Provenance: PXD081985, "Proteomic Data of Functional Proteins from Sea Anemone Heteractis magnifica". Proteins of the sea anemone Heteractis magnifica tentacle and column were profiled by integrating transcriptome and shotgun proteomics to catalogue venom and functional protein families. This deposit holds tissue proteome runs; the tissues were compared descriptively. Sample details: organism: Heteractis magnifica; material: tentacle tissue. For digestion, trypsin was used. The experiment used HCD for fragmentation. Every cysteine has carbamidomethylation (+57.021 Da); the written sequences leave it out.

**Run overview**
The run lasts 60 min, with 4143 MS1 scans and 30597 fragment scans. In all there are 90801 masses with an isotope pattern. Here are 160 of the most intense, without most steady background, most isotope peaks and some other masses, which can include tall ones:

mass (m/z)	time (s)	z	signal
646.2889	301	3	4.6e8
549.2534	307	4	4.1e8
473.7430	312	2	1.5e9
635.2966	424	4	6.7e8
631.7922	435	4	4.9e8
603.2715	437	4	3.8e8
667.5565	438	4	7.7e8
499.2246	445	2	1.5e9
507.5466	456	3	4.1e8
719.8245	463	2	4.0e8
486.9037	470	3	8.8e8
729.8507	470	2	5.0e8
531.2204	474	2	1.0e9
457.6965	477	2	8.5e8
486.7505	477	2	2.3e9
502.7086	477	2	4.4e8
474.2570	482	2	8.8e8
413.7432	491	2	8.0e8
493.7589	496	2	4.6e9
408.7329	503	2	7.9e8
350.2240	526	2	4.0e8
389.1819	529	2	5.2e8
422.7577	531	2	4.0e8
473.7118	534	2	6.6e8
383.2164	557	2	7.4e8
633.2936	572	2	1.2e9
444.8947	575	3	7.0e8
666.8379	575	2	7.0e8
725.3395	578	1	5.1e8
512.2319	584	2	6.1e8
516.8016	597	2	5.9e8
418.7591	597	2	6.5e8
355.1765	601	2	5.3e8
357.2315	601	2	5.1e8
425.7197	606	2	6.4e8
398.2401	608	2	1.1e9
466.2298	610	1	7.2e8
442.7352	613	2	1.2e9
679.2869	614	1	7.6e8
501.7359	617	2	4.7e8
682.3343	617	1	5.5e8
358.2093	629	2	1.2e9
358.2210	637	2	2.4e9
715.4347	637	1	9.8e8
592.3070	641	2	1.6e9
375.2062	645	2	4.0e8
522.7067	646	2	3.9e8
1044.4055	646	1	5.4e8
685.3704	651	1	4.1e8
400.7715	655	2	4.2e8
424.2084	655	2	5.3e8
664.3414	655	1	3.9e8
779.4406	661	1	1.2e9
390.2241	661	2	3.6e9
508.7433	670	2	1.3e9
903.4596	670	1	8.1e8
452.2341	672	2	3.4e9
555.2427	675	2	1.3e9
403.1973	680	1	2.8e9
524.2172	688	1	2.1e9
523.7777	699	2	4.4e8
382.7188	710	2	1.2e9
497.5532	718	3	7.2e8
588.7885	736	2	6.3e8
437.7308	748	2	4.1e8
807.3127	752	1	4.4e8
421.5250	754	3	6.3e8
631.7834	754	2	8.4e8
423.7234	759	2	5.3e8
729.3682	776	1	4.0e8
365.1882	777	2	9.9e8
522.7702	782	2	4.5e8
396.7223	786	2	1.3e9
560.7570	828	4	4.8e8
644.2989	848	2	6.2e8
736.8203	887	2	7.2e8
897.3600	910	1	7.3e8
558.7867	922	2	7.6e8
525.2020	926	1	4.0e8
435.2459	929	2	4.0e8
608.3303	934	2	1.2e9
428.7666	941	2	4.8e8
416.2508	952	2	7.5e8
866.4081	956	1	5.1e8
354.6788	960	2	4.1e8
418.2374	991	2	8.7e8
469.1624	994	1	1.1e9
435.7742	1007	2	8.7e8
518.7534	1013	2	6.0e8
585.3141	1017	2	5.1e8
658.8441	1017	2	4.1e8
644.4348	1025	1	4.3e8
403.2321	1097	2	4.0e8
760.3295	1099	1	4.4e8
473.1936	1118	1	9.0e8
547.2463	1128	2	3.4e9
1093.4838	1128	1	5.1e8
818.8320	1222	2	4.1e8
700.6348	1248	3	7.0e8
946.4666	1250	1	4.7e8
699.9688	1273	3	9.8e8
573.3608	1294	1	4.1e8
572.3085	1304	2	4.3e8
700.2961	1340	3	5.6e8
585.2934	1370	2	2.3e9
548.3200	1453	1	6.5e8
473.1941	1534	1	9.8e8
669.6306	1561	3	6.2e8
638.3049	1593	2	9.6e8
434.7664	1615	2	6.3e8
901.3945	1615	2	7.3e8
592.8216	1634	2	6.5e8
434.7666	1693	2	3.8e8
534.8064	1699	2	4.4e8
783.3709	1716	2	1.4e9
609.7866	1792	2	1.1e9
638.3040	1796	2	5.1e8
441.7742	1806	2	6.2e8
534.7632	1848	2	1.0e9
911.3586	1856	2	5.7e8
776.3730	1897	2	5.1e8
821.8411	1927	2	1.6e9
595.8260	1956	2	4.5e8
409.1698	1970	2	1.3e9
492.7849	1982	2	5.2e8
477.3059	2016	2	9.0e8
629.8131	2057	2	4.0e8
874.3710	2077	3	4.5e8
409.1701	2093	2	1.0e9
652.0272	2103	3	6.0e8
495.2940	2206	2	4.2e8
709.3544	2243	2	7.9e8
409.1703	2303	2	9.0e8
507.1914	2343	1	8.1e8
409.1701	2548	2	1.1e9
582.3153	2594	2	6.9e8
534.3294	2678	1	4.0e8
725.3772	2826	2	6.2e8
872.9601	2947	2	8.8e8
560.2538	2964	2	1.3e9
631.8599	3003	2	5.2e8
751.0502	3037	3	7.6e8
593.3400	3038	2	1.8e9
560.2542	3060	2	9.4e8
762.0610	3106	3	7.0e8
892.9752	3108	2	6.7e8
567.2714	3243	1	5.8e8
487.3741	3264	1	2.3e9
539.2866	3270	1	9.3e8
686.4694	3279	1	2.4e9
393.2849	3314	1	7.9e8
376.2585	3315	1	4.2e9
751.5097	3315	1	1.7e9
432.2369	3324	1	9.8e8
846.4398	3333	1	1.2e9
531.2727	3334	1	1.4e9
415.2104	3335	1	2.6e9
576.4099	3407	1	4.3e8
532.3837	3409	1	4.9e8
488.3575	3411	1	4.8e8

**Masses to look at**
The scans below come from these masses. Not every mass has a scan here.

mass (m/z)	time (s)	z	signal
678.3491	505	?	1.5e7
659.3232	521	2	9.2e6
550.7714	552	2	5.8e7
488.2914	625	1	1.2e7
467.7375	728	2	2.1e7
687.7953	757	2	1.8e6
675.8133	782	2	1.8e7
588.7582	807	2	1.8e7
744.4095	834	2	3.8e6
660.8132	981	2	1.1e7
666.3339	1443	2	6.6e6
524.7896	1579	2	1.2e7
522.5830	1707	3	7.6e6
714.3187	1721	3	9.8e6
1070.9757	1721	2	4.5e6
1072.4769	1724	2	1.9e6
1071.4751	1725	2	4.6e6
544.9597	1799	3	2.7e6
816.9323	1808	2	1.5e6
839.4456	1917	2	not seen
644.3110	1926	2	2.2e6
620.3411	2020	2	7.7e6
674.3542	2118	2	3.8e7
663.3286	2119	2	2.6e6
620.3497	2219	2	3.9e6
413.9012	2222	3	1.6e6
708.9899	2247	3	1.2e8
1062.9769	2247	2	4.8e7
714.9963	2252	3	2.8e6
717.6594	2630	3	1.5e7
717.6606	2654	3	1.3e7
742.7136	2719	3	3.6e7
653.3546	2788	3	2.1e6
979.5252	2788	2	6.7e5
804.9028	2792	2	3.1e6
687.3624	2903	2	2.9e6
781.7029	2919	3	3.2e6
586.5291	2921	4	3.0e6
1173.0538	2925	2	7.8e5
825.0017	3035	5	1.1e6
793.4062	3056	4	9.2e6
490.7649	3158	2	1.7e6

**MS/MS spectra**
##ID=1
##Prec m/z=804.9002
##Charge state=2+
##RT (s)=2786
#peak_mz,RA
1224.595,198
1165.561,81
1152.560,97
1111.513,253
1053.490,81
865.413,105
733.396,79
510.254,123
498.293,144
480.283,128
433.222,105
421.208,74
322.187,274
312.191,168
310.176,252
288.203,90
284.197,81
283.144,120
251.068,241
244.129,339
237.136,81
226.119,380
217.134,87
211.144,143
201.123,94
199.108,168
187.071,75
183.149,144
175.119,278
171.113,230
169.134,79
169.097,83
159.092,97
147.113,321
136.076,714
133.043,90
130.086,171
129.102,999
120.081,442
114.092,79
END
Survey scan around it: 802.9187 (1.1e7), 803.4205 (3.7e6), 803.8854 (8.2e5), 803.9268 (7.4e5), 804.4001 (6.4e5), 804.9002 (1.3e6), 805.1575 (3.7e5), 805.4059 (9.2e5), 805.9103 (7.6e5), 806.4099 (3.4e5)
Peak assignments:
147.113 y1 +K
310.176 y2 +Y
510.254 y4 +AE
1111.513 y9
1224.595 y10 +L
498.293 b4
129.102 y1-H2O
130.086 y1-NH3
421.208 y3-H2O
480.283 b4-H2O
114.092 a1
136.076 imm Y
Best hit: [+42.0106]-VDKLTEEEIAEYK
Estimated probability: 90%

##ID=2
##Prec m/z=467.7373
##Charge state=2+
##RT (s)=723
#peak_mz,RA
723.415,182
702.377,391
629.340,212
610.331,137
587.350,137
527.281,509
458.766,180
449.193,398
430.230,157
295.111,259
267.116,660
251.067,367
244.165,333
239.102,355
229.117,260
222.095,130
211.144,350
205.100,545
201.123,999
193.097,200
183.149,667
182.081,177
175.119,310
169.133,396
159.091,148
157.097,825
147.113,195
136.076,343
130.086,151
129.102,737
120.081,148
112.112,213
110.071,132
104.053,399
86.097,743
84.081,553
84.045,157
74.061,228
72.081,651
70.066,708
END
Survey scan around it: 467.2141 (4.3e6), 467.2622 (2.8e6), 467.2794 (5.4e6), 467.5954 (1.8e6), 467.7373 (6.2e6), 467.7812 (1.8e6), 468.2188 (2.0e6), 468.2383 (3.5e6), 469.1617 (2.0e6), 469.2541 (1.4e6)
Peak assignments:
175.119 y1 +R
587.350 y5
702.377 y6 +D
74.061 a1
205.100 a2
72.081 imm V
84.045 imm E-H2O
86.097 imm L/I
104.053 imm M
Best hit: TMDEVIAR
Estimated probability: 90%

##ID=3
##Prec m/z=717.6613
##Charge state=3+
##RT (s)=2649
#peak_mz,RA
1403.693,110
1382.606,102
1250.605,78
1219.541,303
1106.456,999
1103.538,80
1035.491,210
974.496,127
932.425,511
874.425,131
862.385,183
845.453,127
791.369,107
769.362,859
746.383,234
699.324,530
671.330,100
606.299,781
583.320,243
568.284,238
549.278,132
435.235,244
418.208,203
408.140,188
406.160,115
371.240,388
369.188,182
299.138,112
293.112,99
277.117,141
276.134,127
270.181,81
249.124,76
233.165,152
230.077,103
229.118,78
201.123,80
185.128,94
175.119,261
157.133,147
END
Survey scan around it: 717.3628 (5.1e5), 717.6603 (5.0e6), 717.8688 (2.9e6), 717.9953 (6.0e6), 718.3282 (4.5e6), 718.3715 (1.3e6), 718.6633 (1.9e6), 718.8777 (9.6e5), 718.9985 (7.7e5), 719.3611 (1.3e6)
Peak assignments:
175.119 y1 +R
435.235 y3 +PY
549.278 y4 +N
606.299 y5 +G
769.362 y6 +Y
932.425 y7 +Y
369.188 b3 +[+26.0157]-RAD
249.124 b4^2+ +Q
568.284 b5 +A
699.324 b6 +M
862.385 b7 +Y
1106.456 b9 +ED
1219.541 b10 +L
1382.606 b11 +Y
418.208 y3-NH3
276.134 b5-NH3^2+
671.330 a6
201.123 internal DL-CO
229.118 internal DL
293.112 internal YE
408.140 internal YED
Best hit: [+26.0157]-RADQAMYEDLYYGNPYR
Estimated probability: 75%

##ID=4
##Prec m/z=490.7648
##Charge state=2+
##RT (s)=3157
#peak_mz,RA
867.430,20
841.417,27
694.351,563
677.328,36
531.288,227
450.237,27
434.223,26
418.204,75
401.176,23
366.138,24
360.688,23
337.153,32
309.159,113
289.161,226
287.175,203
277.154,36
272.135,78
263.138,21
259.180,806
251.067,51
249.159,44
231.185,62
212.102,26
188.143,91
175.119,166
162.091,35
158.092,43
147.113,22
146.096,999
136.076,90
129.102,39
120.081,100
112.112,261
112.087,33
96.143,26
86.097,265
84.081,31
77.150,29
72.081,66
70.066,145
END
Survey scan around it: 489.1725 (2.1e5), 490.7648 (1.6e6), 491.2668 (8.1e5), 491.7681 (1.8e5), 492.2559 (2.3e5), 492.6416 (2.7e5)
Peak assignments:
175.119 y1 +R
289.161 y2 +N
418.204 y3 +E
531.288 y4 +L
694.351 y5 +Y
841.417 y6 +F
287.175 b2 +[+26.0157]-IF
450.237 b3 +Y
158.092 y1-NH3
272.135 y2-NH3
401.176 y3-NH3
677.328 y5-NH3
112.112 a1
259.180 a2
249.159 internal YL-CO
277.154 internal YL
86.097 imm L/I
112.087 imm R-NH3
120.081 imm F
136.076 imm Y
Best hit: [+26.0157]-IFYLENR
Estimated probability: 80%

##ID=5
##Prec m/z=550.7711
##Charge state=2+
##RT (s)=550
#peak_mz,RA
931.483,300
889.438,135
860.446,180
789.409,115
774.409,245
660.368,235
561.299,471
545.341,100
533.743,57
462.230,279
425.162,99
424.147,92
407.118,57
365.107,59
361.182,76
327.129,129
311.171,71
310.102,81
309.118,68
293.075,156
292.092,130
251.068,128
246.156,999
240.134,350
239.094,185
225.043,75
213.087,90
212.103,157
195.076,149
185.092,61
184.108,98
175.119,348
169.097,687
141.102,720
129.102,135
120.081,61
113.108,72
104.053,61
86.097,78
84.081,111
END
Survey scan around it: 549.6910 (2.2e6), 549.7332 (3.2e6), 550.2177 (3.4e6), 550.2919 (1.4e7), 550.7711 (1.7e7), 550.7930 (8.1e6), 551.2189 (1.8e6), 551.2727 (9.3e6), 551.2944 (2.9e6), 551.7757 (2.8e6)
Peak assignments:
175.119 y1 +R
246.156 y2 +A
361.182 y3 +D
462.230 y4 +T
561.299 y5 +V
660.368 y6 +V
774.409 y7 +N
889.438 y8 +D
212.103 b2 +NP
327.129 b3 +D
195.076 b2-NH3
309.118 b3-H2O
310.102 b3-NH3
424.147 b4-NH3
184.108 a2
185.092 internal PD-CO
213.087 internal PD
Best hit: NPDNVVTDAR
Estimated probability: 99%

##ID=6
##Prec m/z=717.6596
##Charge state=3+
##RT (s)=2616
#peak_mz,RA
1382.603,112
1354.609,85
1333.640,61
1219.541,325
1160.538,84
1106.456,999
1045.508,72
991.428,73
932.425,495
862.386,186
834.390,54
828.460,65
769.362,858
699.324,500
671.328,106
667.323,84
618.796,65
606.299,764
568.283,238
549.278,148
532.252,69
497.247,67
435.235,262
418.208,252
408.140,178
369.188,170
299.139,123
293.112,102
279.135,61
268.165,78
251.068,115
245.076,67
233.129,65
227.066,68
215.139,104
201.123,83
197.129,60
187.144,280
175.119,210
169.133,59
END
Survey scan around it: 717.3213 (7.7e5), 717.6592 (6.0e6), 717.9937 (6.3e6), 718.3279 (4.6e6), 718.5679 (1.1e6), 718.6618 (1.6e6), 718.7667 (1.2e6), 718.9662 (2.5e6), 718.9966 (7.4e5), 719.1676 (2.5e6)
Peak assignments:
175.119 y1 +R
435.235 y3 +PY
549.278 y4 +N
606.299 y5 +G
769.362 y6 +Y
932.425 y7 +Y
1045.508 y8 +L
1160.538 y9 +D
369.188 b3 +[+26.0157]-RAD
497.247 b4 +Q
568.283 b5 +A
699.324 b6 +M
862.386 b7 +Y
991.428 b8 +E
1106.456 b9 +D
1219.541 b10 +L
1382.603 b11 +Y
418.208 y3-NH3
532.252 y4-NH3
671.328 a6
834.390 a7
1354.609 a11
227.066 internal ED-H2O
245.076 internal ED
293.112 internal YE
408.140 internal YED
Best hit: [+26.0157]-RADQAMYEDLYYGNPYR
Estimated probability: 80%

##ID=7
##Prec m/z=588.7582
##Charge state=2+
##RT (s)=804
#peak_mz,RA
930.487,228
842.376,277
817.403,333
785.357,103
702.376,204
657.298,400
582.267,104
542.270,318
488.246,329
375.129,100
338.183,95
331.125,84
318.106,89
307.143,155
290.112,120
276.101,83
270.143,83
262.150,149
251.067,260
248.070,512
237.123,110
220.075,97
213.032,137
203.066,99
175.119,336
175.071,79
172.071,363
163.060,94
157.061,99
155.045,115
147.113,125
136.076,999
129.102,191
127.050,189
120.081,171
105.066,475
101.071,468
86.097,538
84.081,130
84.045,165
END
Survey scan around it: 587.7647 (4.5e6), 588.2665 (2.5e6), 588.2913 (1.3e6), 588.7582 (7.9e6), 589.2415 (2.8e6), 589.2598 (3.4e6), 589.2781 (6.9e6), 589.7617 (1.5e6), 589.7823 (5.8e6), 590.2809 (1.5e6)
Peak assignments:
175.119 y1 +R
338.183 y2 +Y
542.270 y4 +GF
657.298 y5 +N[+0.9840]
785.357 y6 +Q
842.376 y7 +G
172.071 b2 +GN
155.045 b2-NH3
318.106 b3-NH3
375.129 b4-NH3
307.143 a3
84.045 imm Q-NH3
101.071 imm Q
120.081 imm F
136.076 imm Y
Best hit: GNYGQN[+0.9840]GFYR
Estimated probability: 99%

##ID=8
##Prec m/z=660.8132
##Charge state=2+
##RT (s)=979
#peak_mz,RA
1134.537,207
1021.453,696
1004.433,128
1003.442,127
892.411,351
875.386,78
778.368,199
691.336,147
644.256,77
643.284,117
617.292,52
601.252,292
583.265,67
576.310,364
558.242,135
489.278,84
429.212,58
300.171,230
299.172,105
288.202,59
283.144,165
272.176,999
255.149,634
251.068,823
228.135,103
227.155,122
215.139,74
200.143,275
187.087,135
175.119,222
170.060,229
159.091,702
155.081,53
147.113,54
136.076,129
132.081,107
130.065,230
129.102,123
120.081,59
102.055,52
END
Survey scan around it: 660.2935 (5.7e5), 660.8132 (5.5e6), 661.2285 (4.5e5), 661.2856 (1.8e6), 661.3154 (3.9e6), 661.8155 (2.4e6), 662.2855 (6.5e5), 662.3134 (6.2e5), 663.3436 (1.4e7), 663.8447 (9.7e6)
Peak assignments:
175.119 y1 +R
288.202 y2 +L
489.278 y4 +SN
576.310 y5 +S
691.336 y6 +D
778.368 y7 +S
892.411 y8 +N
1021.453 y9 +E
1134.537 y10 +L
300.171 b2 +WL
429.212 b3 +E
875.386 y8-NH3
1003.442 y9-H2O
1004.433 y9-NH3
272.176 a2
228.135 internal NL
102.055 imm E
159.091 imm W
Best hit: WLENSDSSNLR
Estimated probability: 99%

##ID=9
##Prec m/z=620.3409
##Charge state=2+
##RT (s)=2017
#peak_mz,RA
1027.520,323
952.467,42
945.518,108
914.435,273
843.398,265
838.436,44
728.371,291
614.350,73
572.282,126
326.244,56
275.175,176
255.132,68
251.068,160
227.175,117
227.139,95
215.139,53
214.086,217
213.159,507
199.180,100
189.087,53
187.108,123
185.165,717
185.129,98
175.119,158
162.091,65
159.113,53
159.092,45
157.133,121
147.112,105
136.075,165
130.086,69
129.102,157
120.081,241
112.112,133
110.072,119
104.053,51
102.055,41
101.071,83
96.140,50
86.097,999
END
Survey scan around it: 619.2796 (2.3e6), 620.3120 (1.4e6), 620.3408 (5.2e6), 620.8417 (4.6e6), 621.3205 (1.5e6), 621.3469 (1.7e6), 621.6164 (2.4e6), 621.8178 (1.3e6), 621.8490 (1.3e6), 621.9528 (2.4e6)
Peak assignments:
175.119 y1 +R
572.282 y4 +YYA
728.371 y6 +GV
843.398 y7 +D
914.435 y8 +A
1027.520 y9 +L
213.159 b2 +LV
326.244 b3 +L
185.165 a2
157.133 internal LA-CO
185.129 internal LA
86.097 imm L/I
136.075 imm Y
Best hit: LVLADGVYYAR
Estimated probability: 99%

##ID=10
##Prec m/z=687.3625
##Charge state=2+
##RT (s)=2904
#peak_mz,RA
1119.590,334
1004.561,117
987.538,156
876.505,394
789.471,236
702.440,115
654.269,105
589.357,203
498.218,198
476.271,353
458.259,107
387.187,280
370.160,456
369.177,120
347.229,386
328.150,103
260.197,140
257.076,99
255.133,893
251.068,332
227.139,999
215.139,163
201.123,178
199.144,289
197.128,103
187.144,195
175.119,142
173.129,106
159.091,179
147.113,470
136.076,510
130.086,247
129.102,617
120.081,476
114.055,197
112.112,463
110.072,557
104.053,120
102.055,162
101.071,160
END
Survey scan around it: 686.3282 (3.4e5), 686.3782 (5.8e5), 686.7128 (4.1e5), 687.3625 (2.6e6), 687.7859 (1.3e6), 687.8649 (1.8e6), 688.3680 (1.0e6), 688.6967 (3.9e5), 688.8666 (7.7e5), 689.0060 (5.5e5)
Peak assignments:
147.113 y1 +K
260.197 y2 +L
347.229 y3 +S
476.271 y4 +E
589.357 y5 +I
702.440 y6 +L
789.471 y7 +S
876.505 y8 +S
1004.561 y9 +Q
1119.590 y10 +D
255.133 b2 +[+26.0157]-ID
370.160 b3 +D
498.218 b4 +Q
129.102 y1-H2O
130.086 y1-NH3
458.259 y4-H2O
987.538 y9-NH3
654.269 b6-H2O
112.112 a1
227.139 a2
173.129 internal SL-CO
201.123 internal SL
101.071 imm Q
102.055 imm E
Best hit: [+26.0157]-IDDQSSLIESLK
Estimated probability: 90%

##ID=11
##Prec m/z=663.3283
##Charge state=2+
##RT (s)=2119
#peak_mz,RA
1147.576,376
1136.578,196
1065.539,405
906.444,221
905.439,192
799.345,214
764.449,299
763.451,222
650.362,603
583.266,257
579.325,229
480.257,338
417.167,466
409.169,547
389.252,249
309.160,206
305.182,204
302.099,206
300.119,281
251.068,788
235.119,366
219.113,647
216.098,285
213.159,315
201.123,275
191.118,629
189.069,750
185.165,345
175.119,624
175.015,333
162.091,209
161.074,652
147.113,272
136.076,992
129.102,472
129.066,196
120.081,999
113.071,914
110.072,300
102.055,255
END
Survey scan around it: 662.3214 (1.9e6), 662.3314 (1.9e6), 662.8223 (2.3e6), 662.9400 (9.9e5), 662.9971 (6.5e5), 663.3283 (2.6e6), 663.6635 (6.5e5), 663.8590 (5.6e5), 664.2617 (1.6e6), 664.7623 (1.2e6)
Peak assignments:
175.119 y1 +R
480.257 y4 +FAS
579.325 y5 +V
650.362 y6 +A
763.451 y7 +I
189.069 b2 +GM
161.074 a2
302.099 internal N[+0.9840]GE
102.055 imm E
120.081 imm F
764.449 y7 isotope
Best hit: GMAN[+0.9840]GEIAVFASR as its M+2 isotope
Estimated probability: 90%

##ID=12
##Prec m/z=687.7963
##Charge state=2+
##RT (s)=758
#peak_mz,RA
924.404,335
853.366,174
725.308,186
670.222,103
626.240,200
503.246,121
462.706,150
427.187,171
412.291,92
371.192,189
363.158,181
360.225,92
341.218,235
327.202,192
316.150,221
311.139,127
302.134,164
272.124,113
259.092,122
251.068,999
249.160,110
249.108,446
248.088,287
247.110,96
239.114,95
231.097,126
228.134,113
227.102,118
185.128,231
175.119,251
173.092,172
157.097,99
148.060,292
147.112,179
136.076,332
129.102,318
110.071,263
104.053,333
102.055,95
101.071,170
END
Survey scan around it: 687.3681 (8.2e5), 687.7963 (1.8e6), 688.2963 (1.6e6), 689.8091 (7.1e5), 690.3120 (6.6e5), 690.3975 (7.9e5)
Peak assignments:
148.060 y1 +E
249.108 y2 +T
239.114 b2 +HT
626.240 b5 +EEE
725.308 b6 +V
363.158 b6^2+
853.366 b7 +Q
427.187 b7^2+
924.404 b8 +A
462.706 b8^2+
231.097 y2-H2O
302.134 y3-H2O
101.071 imm Q
102.055 imm E
104.053 imm M
110.071 imm H
Best hit: HTEEEVQAMATE
Estimated probability: 99%

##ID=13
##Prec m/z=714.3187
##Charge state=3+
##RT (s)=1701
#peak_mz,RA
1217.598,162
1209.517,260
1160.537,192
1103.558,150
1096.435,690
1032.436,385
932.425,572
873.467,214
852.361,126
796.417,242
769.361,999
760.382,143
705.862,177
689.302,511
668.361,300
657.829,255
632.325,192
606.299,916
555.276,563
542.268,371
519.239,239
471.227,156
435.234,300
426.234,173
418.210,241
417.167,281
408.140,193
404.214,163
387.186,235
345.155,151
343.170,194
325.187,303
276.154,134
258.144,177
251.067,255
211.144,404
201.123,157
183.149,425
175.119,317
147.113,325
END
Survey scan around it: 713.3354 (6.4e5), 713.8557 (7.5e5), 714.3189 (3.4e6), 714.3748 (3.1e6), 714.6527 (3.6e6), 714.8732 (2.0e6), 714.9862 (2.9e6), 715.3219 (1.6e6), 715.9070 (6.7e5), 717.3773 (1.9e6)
Peak assignments:
175.119 y1 +R
435.234 y3 +PY
606.299 y5 +GN
769.361 y6 +Y
932.425 y7 +Y
1160.537 y9 +DL
343.170 b3 +RAD
471.227 b4 +Q
542.268 b5 +A
689.302 b6 +M[+15.9949]
345.155 b6^2+
852.361 b7 +Y
1096.435 b9 +ED
1209.517 b10 +L
418.210 y3-NH3
1032.436 b9-CH4SO
408.140 internal YED
Best hit: RADQAM[+15.9949]YEDLYYGNPYR
Estimated probability: 99%

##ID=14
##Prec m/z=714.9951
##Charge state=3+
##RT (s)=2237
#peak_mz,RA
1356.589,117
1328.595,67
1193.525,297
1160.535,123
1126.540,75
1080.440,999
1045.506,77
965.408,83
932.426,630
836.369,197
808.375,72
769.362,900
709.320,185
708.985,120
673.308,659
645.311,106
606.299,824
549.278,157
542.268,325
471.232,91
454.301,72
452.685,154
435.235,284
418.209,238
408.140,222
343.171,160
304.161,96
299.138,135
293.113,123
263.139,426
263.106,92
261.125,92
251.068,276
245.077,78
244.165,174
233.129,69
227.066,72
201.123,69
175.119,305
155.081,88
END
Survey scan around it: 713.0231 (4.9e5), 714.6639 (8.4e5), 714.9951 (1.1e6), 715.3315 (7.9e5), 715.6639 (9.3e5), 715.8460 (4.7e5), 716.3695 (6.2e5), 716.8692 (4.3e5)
Peak assignments:
175.119 y1 +R
435.235 y3 +PY
549.278 y4 +N
606.299 y5 +G
769.362 y6 +Y
932.426 y7 +Y
1045.506 y8 +L
1160.535 y9 +D
343.171 b3 +RAD
471.232 b4 +Q
542.268 b5 +A
418.209 y3-NH3
227.066 internal ED-H2O
233.129 internal PY-CO
245.077 internal ED
261.125 internal PY
293.113 internal YE
408.140 internal YED
Best hit: RADQAM[+15.9949]YEDLYYGNPYR as its M+2 isotope
Estimated probability: 90%

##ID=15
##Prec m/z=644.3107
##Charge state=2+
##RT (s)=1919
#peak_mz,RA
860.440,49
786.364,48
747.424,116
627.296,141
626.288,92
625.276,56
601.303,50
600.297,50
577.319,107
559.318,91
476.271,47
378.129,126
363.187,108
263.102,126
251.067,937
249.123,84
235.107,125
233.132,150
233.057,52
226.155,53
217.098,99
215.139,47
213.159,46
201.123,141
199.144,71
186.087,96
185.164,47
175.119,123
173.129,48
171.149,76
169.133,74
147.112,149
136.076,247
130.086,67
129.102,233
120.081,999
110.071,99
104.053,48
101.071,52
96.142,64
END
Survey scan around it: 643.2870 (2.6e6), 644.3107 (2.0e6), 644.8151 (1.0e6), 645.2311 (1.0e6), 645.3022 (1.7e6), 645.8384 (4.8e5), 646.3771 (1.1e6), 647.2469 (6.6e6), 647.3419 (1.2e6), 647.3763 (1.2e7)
Peak assignments:
147.112 y1 +K
363.187 y3 +SE
476.271 y4 +L
577.319 y5 +T
747.424 y7 +GI
263.102 b2 +FD
378.129 b3 +D
129.102 y1-H2O
130.086 y1-NH3
235.107 a2
173.129 internal LS-CO
201.123 internal LS
215.139 internal IT
120.081 imm F
136.076 imm Y
Best hit: FDDYGITLSEK
Estimated probability: 99%

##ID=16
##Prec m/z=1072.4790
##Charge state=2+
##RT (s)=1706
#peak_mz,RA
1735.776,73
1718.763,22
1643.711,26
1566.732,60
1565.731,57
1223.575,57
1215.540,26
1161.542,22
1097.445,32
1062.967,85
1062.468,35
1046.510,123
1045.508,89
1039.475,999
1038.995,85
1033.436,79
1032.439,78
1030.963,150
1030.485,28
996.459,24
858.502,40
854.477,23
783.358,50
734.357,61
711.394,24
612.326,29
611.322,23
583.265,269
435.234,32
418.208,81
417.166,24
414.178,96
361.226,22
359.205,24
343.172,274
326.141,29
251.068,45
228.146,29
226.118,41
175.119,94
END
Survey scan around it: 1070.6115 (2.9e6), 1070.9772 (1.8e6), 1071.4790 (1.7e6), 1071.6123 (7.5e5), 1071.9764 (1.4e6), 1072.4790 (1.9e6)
Peak assignments:
175.119 y1 +R
435.234 y3 +PY
1045.508 y8
228.146 b2 +RA
343.172 b3 +D
418.208 y3-NH3
1032.439 b9-CH4SO
1062.468 precursor-NH3^2+
1033.436 b9-CH4SO isotope
1046.510 y8 isotope
1062.967 precursor-NH3^2+ isotope
Best hit: RADQAM[+15.9949]YEDLYYGNPYR as its M+3 isotope
Estimated probability: 80%

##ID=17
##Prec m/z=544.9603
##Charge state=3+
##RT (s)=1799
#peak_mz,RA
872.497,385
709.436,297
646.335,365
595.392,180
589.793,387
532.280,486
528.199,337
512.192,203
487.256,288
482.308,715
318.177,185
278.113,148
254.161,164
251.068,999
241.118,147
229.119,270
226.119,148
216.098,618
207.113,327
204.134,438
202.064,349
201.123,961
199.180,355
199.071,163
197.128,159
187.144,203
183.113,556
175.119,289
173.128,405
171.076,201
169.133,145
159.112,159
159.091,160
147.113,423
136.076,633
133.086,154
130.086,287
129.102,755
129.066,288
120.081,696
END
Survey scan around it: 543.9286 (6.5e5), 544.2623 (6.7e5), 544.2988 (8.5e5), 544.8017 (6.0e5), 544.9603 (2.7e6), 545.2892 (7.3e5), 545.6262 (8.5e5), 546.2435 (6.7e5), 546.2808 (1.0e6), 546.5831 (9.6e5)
Peak assignments:
147.113 y1 +K
204.134 y2 +G
318.177 y3 +N
532.280 y9^2+
589.793 y10^2+ +D
646.335 y11^2+ +I
229.119 b2 +EV
129.102 y1-H2O
130.086 y1-NH3
201.123 a2
136.076 imm Y
Best hit: EVIIDDRLPTYNGK
Estimated probability: 99%

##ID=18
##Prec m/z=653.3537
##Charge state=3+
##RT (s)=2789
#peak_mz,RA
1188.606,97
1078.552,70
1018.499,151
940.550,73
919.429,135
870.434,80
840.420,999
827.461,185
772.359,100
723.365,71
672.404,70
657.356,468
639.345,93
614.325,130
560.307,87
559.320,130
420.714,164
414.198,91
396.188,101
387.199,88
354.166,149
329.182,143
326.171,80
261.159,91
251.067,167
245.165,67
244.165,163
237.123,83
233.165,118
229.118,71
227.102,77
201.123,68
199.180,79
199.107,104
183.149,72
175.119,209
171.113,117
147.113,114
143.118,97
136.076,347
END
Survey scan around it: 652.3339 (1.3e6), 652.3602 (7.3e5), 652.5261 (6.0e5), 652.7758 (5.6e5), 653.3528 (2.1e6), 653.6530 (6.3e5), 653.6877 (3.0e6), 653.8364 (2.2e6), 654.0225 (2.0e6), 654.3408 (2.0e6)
Peak assignments:
147.113 y1 +K
244.165 y2 +P
560.307 y6
657.356 y7 +P
329.182 y7^2+
827.461 y9 +GL
940.550 y10 +L
772.359 b7
919.429 b8 +F
1018.499 b9 +V
1188.606 b11 +LG
639.345 y7-H2O
414.198 internal PTGGT
136.076 imm Y
Best hit: KPGPDNYFVLGLPTGGTPK
Estimated probability: 99%

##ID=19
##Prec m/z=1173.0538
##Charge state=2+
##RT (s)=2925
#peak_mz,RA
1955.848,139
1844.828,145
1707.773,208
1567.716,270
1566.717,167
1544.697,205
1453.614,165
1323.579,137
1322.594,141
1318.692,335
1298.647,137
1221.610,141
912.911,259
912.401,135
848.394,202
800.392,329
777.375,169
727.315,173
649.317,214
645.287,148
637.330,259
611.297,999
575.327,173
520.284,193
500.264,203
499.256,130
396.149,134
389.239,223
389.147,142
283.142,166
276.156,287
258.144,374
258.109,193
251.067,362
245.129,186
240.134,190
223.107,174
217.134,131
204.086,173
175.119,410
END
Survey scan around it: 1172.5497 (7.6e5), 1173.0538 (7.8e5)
Peak assignments:
276.156 y2 +EK
389.239 y3 +I
520.284 y4 +M
649.317 y5 +E
777.375 y6 +Q
500.264 b4
637.330 b5 +H
800.392 b6 +Y
1322.594 b10
1453.614 b11 +M
727.315 b11^2+
1566.717 b12 +I
912.401 b14^2+ +QE
258.144 y2-H2O
1955.848 y15-NH3
389.147 internal QEM
396.149 internal EEH
1567.716 b12 isotope
Best hit: LKEEHYTEYEMIQEMIEK as its M+2 isotope
Estimated probability: 98%

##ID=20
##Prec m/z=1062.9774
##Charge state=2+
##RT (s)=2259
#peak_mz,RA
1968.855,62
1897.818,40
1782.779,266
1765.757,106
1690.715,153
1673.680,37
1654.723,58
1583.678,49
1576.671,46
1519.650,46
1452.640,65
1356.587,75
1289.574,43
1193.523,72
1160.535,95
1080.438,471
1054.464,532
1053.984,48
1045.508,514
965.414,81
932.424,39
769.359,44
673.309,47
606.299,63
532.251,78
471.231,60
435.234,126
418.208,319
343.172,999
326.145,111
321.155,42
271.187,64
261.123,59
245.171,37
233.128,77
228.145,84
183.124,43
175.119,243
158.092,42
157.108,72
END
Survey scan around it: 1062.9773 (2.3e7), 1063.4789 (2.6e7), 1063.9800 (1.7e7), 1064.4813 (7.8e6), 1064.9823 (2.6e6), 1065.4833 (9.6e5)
Compared with scan 13, the neutral mass is about 15.99 Da lighter. The peaks in common include scan 13's b3, b4, y1, y3, y5, y6, y7 and y9. Moved by the same mass: that scan's b6 to 673.309, b9 to 1080.438, b10 to 1193.523.
Peak assignments:
175.119 y1 +R
435.234 y3 +PY
606.299 y5 +GN
769.359 y6 +Y
932.424 y7 +Y
1045.508 y8 +L
1160.535 y9 +D
1289.574 y10 +E
1452.640 y11 +Y
1583.678 y12 +M
1654.723 y13 +A
1782.779 y14 +Q
1897.818 y15 +D
1968.855 y16 +A
228.145 b2 +RA
343.172 b3 +D
471.231 b4 +Q
673.309 b6 +AM
965.414 b8 +YE
1080.438 b9 +D
1193.523 b10 +L
1356.587 b11 +Y
1519.650 b12 +Y
1576.671 b13 +G
1690.715 b14 +N
157.108 y1-H2O
158.092 y1-NH3
321.155 y2-NH3
418.208 y3-NH3
532.251 y4-NH3
1765.757 y14-NH3
326.145 b3-NH3
1673.680 b14-NH3
1054.464 precursor-NH3^2+
233.128 internal PY-CO
261.123 internal PY
Best hit: RADQAMYEDLYYGNPYR
Estimated probability: 99%

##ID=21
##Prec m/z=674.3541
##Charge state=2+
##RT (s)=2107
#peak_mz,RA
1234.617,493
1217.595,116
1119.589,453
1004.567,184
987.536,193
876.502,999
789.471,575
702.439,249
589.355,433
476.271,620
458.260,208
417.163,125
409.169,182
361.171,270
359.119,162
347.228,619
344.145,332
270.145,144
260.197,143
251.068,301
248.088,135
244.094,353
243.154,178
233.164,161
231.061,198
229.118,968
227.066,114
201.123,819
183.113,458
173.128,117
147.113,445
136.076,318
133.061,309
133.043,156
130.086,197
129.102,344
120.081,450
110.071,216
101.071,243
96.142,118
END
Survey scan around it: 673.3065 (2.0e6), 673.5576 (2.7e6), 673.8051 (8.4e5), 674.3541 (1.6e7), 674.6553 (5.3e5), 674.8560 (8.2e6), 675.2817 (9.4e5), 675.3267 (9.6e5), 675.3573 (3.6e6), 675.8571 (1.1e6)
Against scan 10, the neutral mass is about 26.02 Da lighter. The peaks in common include scan 10's y3, y4, y5, y6, y7, y8, y9 and y10. Shifted by that mass: that scan's b2 to 229.118, b3 to 344.145.
Peak assignments:
147.113 y1 +K
260.197 y2 +L
347.228 y3 +S
476.271 y4 +E
589.355 y5 +I
702.439 y6 +L
789.471 y7 +S
876.502 y8 +S
1004.567 y9 +Q
1119.589 y10 +D
1234.617 y11 +D
229.118 b2 +ID
344.145 b3 +D
129.102 y1-H2O
130.086 y1-NH3
458.260 y4-H2O
987.536 y9-NH3
1217.595 y11-NH3
201.123 a2
231.061 internal DD
244.094 internal DQ
359.119 internal DDQ
101.071 imm Q
Best hit: IDDQSSLIESLK
Estimated probability: 99%

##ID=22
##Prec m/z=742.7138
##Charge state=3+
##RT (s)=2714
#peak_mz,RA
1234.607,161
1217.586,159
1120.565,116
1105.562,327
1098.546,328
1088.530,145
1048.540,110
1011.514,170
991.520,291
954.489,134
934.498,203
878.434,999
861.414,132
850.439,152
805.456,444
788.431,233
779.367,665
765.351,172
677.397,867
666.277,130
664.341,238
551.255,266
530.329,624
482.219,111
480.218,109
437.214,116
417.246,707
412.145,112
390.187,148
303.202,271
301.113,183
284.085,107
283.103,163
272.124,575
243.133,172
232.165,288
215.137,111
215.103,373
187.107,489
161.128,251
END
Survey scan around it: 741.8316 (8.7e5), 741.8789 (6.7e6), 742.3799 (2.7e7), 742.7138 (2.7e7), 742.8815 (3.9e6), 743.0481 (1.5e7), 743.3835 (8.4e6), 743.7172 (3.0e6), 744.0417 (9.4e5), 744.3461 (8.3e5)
Peak assignments:
664.341 y6
850.439 y7 +W
243.133 b2 +LE
861.414 b8-H2O
215.137 a2
Best hit: LESTLN[+0.9840]YGLERVWAIAMMK
Estimated probability: 30%

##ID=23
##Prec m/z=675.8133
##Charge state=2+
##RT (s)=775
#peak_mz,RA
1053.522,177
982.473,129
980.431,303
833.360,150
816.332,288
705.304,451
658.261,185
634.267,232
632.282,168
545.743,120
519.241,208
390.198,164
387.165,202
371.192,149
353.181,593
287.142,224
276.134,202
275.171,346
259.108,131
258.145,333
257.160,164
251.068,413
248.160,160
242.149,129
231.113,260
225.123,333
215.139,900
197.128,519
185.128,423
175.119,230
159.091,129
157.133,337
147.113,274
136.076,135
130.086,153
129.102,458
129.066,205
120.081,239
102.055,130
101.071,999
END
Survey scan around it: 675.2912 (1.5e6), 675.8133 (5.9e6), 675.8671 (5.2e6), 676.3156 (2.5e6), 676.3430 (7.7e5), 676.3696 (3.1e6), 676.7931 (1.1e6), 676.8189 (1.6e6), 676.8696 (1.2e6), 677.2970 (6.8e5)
Peak assignments:
147.113 y1 +K
275.171 y2 +Q
390.198 y3 +D
519.241 y4 +E
634.267 y5 +D
705.304 y6 +A
833.360 y7 +Q
980.431 y8 +F
371.192 b3 +E[+14.0157]VQ
129.102 y1-H2O
130.086 y1-NH3
257.160 y2-H2O
258.145 y2-NH3
816.332 y7-NH3
545.743 y9-H2O^2+
225.123 b2-H2O
353.181 b3-H2O
215.139 a2
276.134 internal QF
101.071 imm Q
102.055 imm E
120.081 imm F
Best hit: E[+14.0157]VQFQADEDQK
Estimated probability: 90%

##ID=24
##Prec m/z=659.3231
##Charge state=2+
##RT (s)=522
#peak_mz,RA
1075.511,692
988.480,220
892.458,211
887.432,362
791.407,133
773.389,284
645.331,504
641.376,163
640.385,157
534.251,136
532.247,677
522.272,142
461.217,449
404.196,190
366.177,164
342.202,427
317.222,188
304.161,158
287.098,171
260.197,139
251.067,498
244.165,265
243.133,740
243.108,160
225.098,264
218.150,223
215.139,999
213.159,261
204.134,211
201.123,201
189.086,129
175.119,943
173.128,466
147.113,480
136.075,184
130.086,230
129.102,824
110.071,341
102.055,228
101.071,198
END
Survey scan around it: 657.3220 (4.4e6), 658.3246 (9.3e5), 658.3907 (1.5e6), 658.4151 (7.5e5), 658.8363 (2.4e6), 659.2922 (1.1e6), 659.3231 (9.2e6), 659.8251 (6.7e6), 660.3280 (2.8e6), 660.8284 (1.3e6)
Peak assignments:
175.119 y1 +R
304.161 y2 +E
532.247 y4 +NN
645.331 y5 +I
773.389 y6 +Q
887.432 y7 +N
988.480 y8 +T
1075.511 y9 +S
243.133 b2 +LE
215.139 a2
189.086 internal ST
243.108 internal NQ
101.071 imm Q
102.055 imm E
Best hit: LESTNQINNER
Estimated probability: 99%

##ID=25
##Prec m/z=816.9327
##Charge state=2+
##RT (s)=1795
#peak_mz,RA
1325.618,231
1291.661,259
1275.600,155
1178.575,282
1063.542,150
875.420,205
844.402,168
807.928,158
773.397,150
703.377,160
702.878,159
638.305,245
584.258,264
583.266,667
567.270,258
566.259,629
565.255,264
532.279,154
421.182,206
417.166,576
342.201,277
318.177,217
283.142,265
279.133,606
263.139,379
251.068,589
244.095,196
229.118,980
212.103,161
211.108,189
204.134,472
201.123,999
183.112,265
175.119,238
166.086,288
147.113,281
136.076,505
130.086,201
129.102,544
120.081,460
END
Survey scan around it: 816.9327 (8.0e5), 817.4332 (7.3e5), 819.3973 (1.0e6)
Same neutral mass as scan 17, at another charge and at about the same time. The peaks in common include scan 17's b2, y1, y2, y3 and y9^2+.
Peak assignments:
147.113 y1 +K
204.134 y2 +G
318.177 y3 +N
1063.542 y9
532.279 y9^2+
1178.575 y10 +D
1291.661 y11 +I
702.878 y12^2+ +I
229.118 b2 +EV
342.201 b3 +I
129.102 y1-H2O
130.086 y1-NH3
211.108 b2-H2O
201.123 a2
807.928 precursor-H2O^2+
136.076 imm Y
703.377 y12^2+ isotope
Best hit: EVIIDDRLPTYNGK
Estimated probability: 99%

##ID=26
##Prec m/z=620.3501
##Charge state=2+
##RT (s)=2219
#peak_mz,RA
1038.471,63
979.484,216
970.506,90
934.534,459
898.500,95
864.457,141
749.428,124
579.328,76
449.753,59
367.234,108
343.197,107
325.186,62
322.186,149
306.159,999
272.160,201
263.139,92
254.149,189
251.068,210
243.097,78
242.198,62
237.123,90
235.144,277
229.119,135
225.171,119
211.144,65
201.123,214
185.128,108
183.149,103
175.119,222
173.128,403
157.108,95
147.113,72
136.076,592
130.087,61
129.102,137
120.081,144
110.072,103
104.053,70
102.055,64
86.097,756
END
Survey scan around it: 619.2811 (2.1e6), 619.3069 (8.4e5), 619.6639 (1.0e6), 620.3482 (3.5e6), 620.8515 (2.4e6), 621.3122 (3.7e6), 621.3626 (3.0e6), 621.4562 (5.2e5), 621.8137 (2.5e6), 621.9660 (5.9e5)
Peak assignments:
175.119 y1 +R
306.159 y2 +M
970.506 y8
934.534 b8
157.108 y1-H2O
242.198 a2
86.097 imm L/I
102.055 imm E
104.053 imm M
Best hit: RIPLPELDMR
Estimated probability: 90%

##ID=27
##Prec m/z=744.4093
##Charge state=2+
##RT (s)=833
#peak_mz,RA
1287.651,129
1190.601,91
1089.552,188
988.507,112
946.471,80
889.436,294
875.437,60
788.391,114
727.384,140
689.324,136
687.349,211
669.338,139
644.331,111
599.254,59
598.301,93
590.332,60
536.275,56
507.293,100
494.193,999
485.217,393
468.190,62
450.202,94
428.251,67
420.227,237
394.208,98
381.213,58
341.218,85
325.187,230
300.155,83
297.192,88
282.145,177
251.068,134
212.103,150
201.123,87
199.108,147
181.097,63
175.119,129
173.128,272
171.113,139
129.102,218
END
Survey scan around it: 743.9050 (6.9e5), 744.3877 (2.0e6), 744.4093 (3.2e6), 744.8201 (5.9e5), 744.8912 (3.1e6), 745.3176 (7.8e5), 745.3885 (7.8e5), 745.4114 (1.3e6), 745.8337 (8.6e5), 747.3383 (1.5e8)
Peak assignments:
175.119 y1 +R
875.437 y7
946.471 y8 +A
428.251 b4
Best hit: AIKDLAWSPDSKR as its M+1 isotope
Estimated probability: 70%

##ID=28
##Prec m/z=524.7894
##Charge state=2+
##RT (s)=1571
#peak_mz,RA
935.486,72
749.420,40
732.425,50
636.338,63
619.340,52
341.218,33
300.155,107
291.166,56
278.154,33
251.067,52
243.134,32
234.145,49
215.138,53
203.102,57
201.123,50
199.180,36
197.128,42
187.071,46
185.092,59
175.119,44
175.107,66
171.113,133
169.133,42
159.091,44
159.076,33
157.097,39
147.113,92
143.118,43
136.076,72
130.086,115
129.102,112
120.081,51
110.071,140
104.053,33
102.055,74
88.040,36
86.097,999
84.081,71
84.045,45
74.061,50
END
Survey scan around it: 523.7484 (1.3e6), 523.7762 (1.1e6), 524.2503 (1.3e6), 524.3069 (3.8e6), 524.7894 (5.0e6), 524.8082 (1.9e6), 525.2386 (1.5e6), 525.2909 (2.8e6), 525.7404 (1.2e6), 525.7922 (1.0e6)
Peak assignments: nothing assigned
Best hit: unknown

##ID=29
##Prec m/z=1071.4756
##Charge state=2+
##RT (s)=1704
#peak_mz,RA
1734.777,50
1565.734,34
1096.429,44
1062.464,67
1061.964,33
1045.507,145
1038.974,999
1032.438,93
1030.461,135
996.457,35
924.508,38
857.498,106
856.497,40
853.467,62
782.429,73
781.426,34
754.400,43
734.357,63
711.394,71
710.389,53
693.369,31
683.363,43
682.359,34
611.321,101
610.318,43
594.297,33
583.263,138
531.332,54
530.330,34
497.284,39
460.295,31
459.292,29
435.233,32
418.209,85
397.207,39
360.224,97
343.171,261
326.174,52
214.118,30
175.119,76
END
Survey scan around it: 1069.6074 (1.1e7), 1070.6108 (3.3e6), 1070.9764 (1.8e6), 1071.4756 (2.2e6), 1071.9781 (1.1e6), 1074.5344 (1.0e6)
Peak assignments:
175.119 y1 +R
435.233 y3 +PY
1045.507 y8
343.171 b3 +RAD
1096.429 b9
418.209 y3-NH3
1734.777 y14-CH4SO
1032.438 b9-CH4SO
1038.974 precursor-CH4SO^2+
1061.964 precursor-H2O^2+
1062.464 precursor-NH3^2+
Best hit: RADQAM[+15.9949]YEDLYYGNPYR as its M+1 isotope
Estimated probability: 80%

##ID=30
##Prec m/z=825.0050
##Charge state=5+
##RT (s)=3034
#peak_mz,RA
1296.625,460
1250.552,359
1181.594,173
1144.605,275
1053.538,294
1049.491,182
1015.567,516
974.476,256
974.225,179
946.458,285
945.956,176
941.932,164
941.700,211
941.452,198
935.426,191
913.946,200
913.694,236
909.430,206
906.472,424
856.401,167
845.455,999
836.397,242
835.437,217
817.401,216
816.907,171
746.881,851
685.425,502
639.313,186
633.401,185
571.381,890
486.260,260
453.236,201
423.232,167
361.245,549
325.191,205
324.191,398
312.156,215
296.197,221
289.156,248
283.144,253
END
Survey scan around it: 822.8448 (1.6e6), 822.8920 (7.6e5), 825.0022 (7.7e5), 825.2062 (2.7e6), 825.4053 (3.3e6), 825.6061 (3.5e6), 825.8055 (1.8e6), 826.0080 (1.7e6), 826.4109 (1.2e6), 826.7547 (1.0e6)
Peak assignments: nothing assigned
Best hit: none found

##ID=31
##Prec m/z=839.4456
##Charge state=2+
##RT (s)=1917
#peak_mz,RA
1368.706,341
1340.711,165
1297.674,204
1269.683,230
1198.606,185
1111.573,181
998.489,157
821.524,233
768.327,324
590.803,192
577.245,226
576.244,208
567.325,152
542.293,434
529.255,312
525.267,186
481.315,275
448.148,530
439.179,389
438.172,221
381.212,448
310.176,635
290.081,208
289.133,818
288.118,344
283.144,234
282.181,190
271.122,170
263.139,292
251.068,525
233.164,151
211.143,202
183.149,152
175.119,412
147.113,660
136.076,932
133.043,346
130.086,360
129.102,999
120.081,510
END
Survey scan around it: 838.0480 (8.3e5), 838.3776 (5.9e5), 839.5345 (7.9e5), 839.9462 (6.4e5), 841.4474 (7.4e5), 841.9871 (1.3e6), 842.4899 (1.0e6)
Peak assignments:
147.113 y1 +K
310.176 y2 +Y
381.212 y3 +A
998.489 b8
1111.573 b9 +L
1198.606 b10 +S
1297.674 b11 +V
1368.706 b12 +A
129.102 y1-H2O
130.086 y1-NH3
590.803 b10-H2O^2+
1269.683 a11
1340.711 a12
136.076 imm Y
Best hit: LNEEERNLLSVAYK
Estimated probability: 90%

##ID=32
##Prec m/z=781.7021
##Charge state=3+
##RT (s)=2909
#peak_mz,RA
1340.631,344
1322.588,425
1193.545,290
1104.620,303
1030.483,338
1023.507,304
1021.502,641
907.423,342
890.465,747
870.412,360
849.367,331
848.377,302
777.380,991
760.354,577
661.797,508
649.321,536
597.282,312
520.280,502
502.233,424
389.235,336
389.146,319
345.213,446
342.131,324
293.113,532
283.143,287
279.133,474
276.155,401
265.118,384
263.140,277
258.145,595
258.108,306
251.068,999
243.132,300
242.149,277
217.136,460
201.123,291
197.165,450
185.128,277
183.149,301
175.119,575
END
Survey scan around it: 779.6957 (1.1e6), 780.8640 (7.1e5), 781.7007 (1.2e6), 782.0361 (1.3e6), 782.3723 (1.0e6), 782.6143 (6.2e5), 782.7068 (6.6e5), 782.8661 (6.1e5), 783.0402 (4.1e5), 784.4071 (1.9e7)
Peak assignments:
276.155 y2 +EK
389.235 y3 +I
520.280 y4 +M
649.321 y5 +E
777.380 y6 +Q
890.465 y7 +I
1021.502 y8 +M
1030.483 b8
1193.545 b9 +Y
597.282 b9^2+
1322.588 b10 +E
661.797 b10^2+
258.145 y2-H2O
760.354 y6-NH3
242.149 internal IQ
243.132 internal IE
258.108 internal QE
265.118 internal YT
293.113 internal EY
389.146 internal QEM
502.233 internal EMIQ
Best hit: LKEEHYTEYEMIQEMIEK
Estimated probability: 98%

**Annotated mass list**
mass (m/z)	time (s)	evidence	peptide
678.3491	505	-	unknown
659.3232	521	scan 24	LESTNQINNER
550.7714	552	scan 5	NPDNVVTDAR
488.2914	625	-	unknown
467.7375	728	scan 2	TMDEVIAR
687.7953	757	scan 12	HTEEEVQAMATE
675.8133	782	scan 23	E[+14.0157]VQFQADEDQK
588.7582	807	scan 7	GNYGQN[+0.9840]GFYR
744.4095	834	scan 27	AIKDLAWSPDSKR as its M+1 isotope (uncertain)
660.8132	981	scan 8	WLENSDSSNLR
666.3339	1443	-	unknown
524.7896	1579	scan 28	unknown
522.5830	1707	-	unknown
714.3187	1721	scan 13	RADQAM[+15.9949]YEDLYYGNPYR
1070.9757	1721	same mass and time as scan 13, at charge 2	RADQAM[+15.9949]YEDLYYGNPYR
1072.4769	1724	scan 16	RADQAM[+15.9949]YEDLYYGNPYR as its M+3 isotope (uncertain)
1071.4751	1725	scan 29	RADQAM[+15.9949]YEDLYYGNPYR as its M+1 isotope (uncertain)
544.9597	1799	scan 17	EVIIDDRLPTYNGK
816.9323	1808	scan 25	EVIIDDRLPTYNGK
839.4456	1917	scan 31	LNEEERNLLSVAYK
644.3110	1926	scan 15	FDDYGITLSEK
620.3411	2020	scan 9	LVLADGVYYAR
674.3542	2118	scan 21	IDDQSSLIESLK
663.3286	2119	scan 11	GMAN[+0.9840]GEIAVFASR as its M+2 isotope
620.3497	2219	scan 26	RIPLPELDMR
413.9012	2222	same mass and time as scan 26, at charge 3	RIPLPELDMR
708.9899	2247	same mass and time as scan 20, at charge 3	RADQAMYEDLYYGNPYR
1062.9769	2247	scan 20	RADQAMYEDLYYGNPYR
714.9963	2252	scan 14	RADQAM[+15.9949]YEDLYYGNPYR as its M+2 isotope
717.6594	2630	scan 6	[+26.0157]-RADQAMYEDLYYGNPYR (uncertain)
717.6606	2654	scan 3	[+26.0157]-RADQAMYEDLYYGNPYR (uncertain)
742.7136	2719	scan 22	LESTLN[+0.9840]YGLERVWAIAMMK (only a guess)
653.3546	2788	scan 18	KPGPDNYFVLGLPTGGTPK
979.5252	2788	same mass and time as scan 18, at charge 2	KPGPDNYFVLGLPTGGTPK
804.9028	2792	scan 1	[+42.0106]-VDKLTEEEIAEYK
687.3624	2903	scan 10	[+26.0157]-IDDQSSLIESLK
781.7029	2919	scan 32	LKEEHYTEYEMIQEMIEK
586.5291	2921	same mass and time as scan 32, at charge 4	LKEEHYTEYEMIQEMIEK
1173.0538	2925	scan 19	LKEEHYTEYEMIQEMIEK as its M+2 isotope
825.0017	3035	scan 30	unknown
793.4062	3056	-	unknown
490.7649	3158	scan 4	[+26.0157]-IFYLENR (uncertain)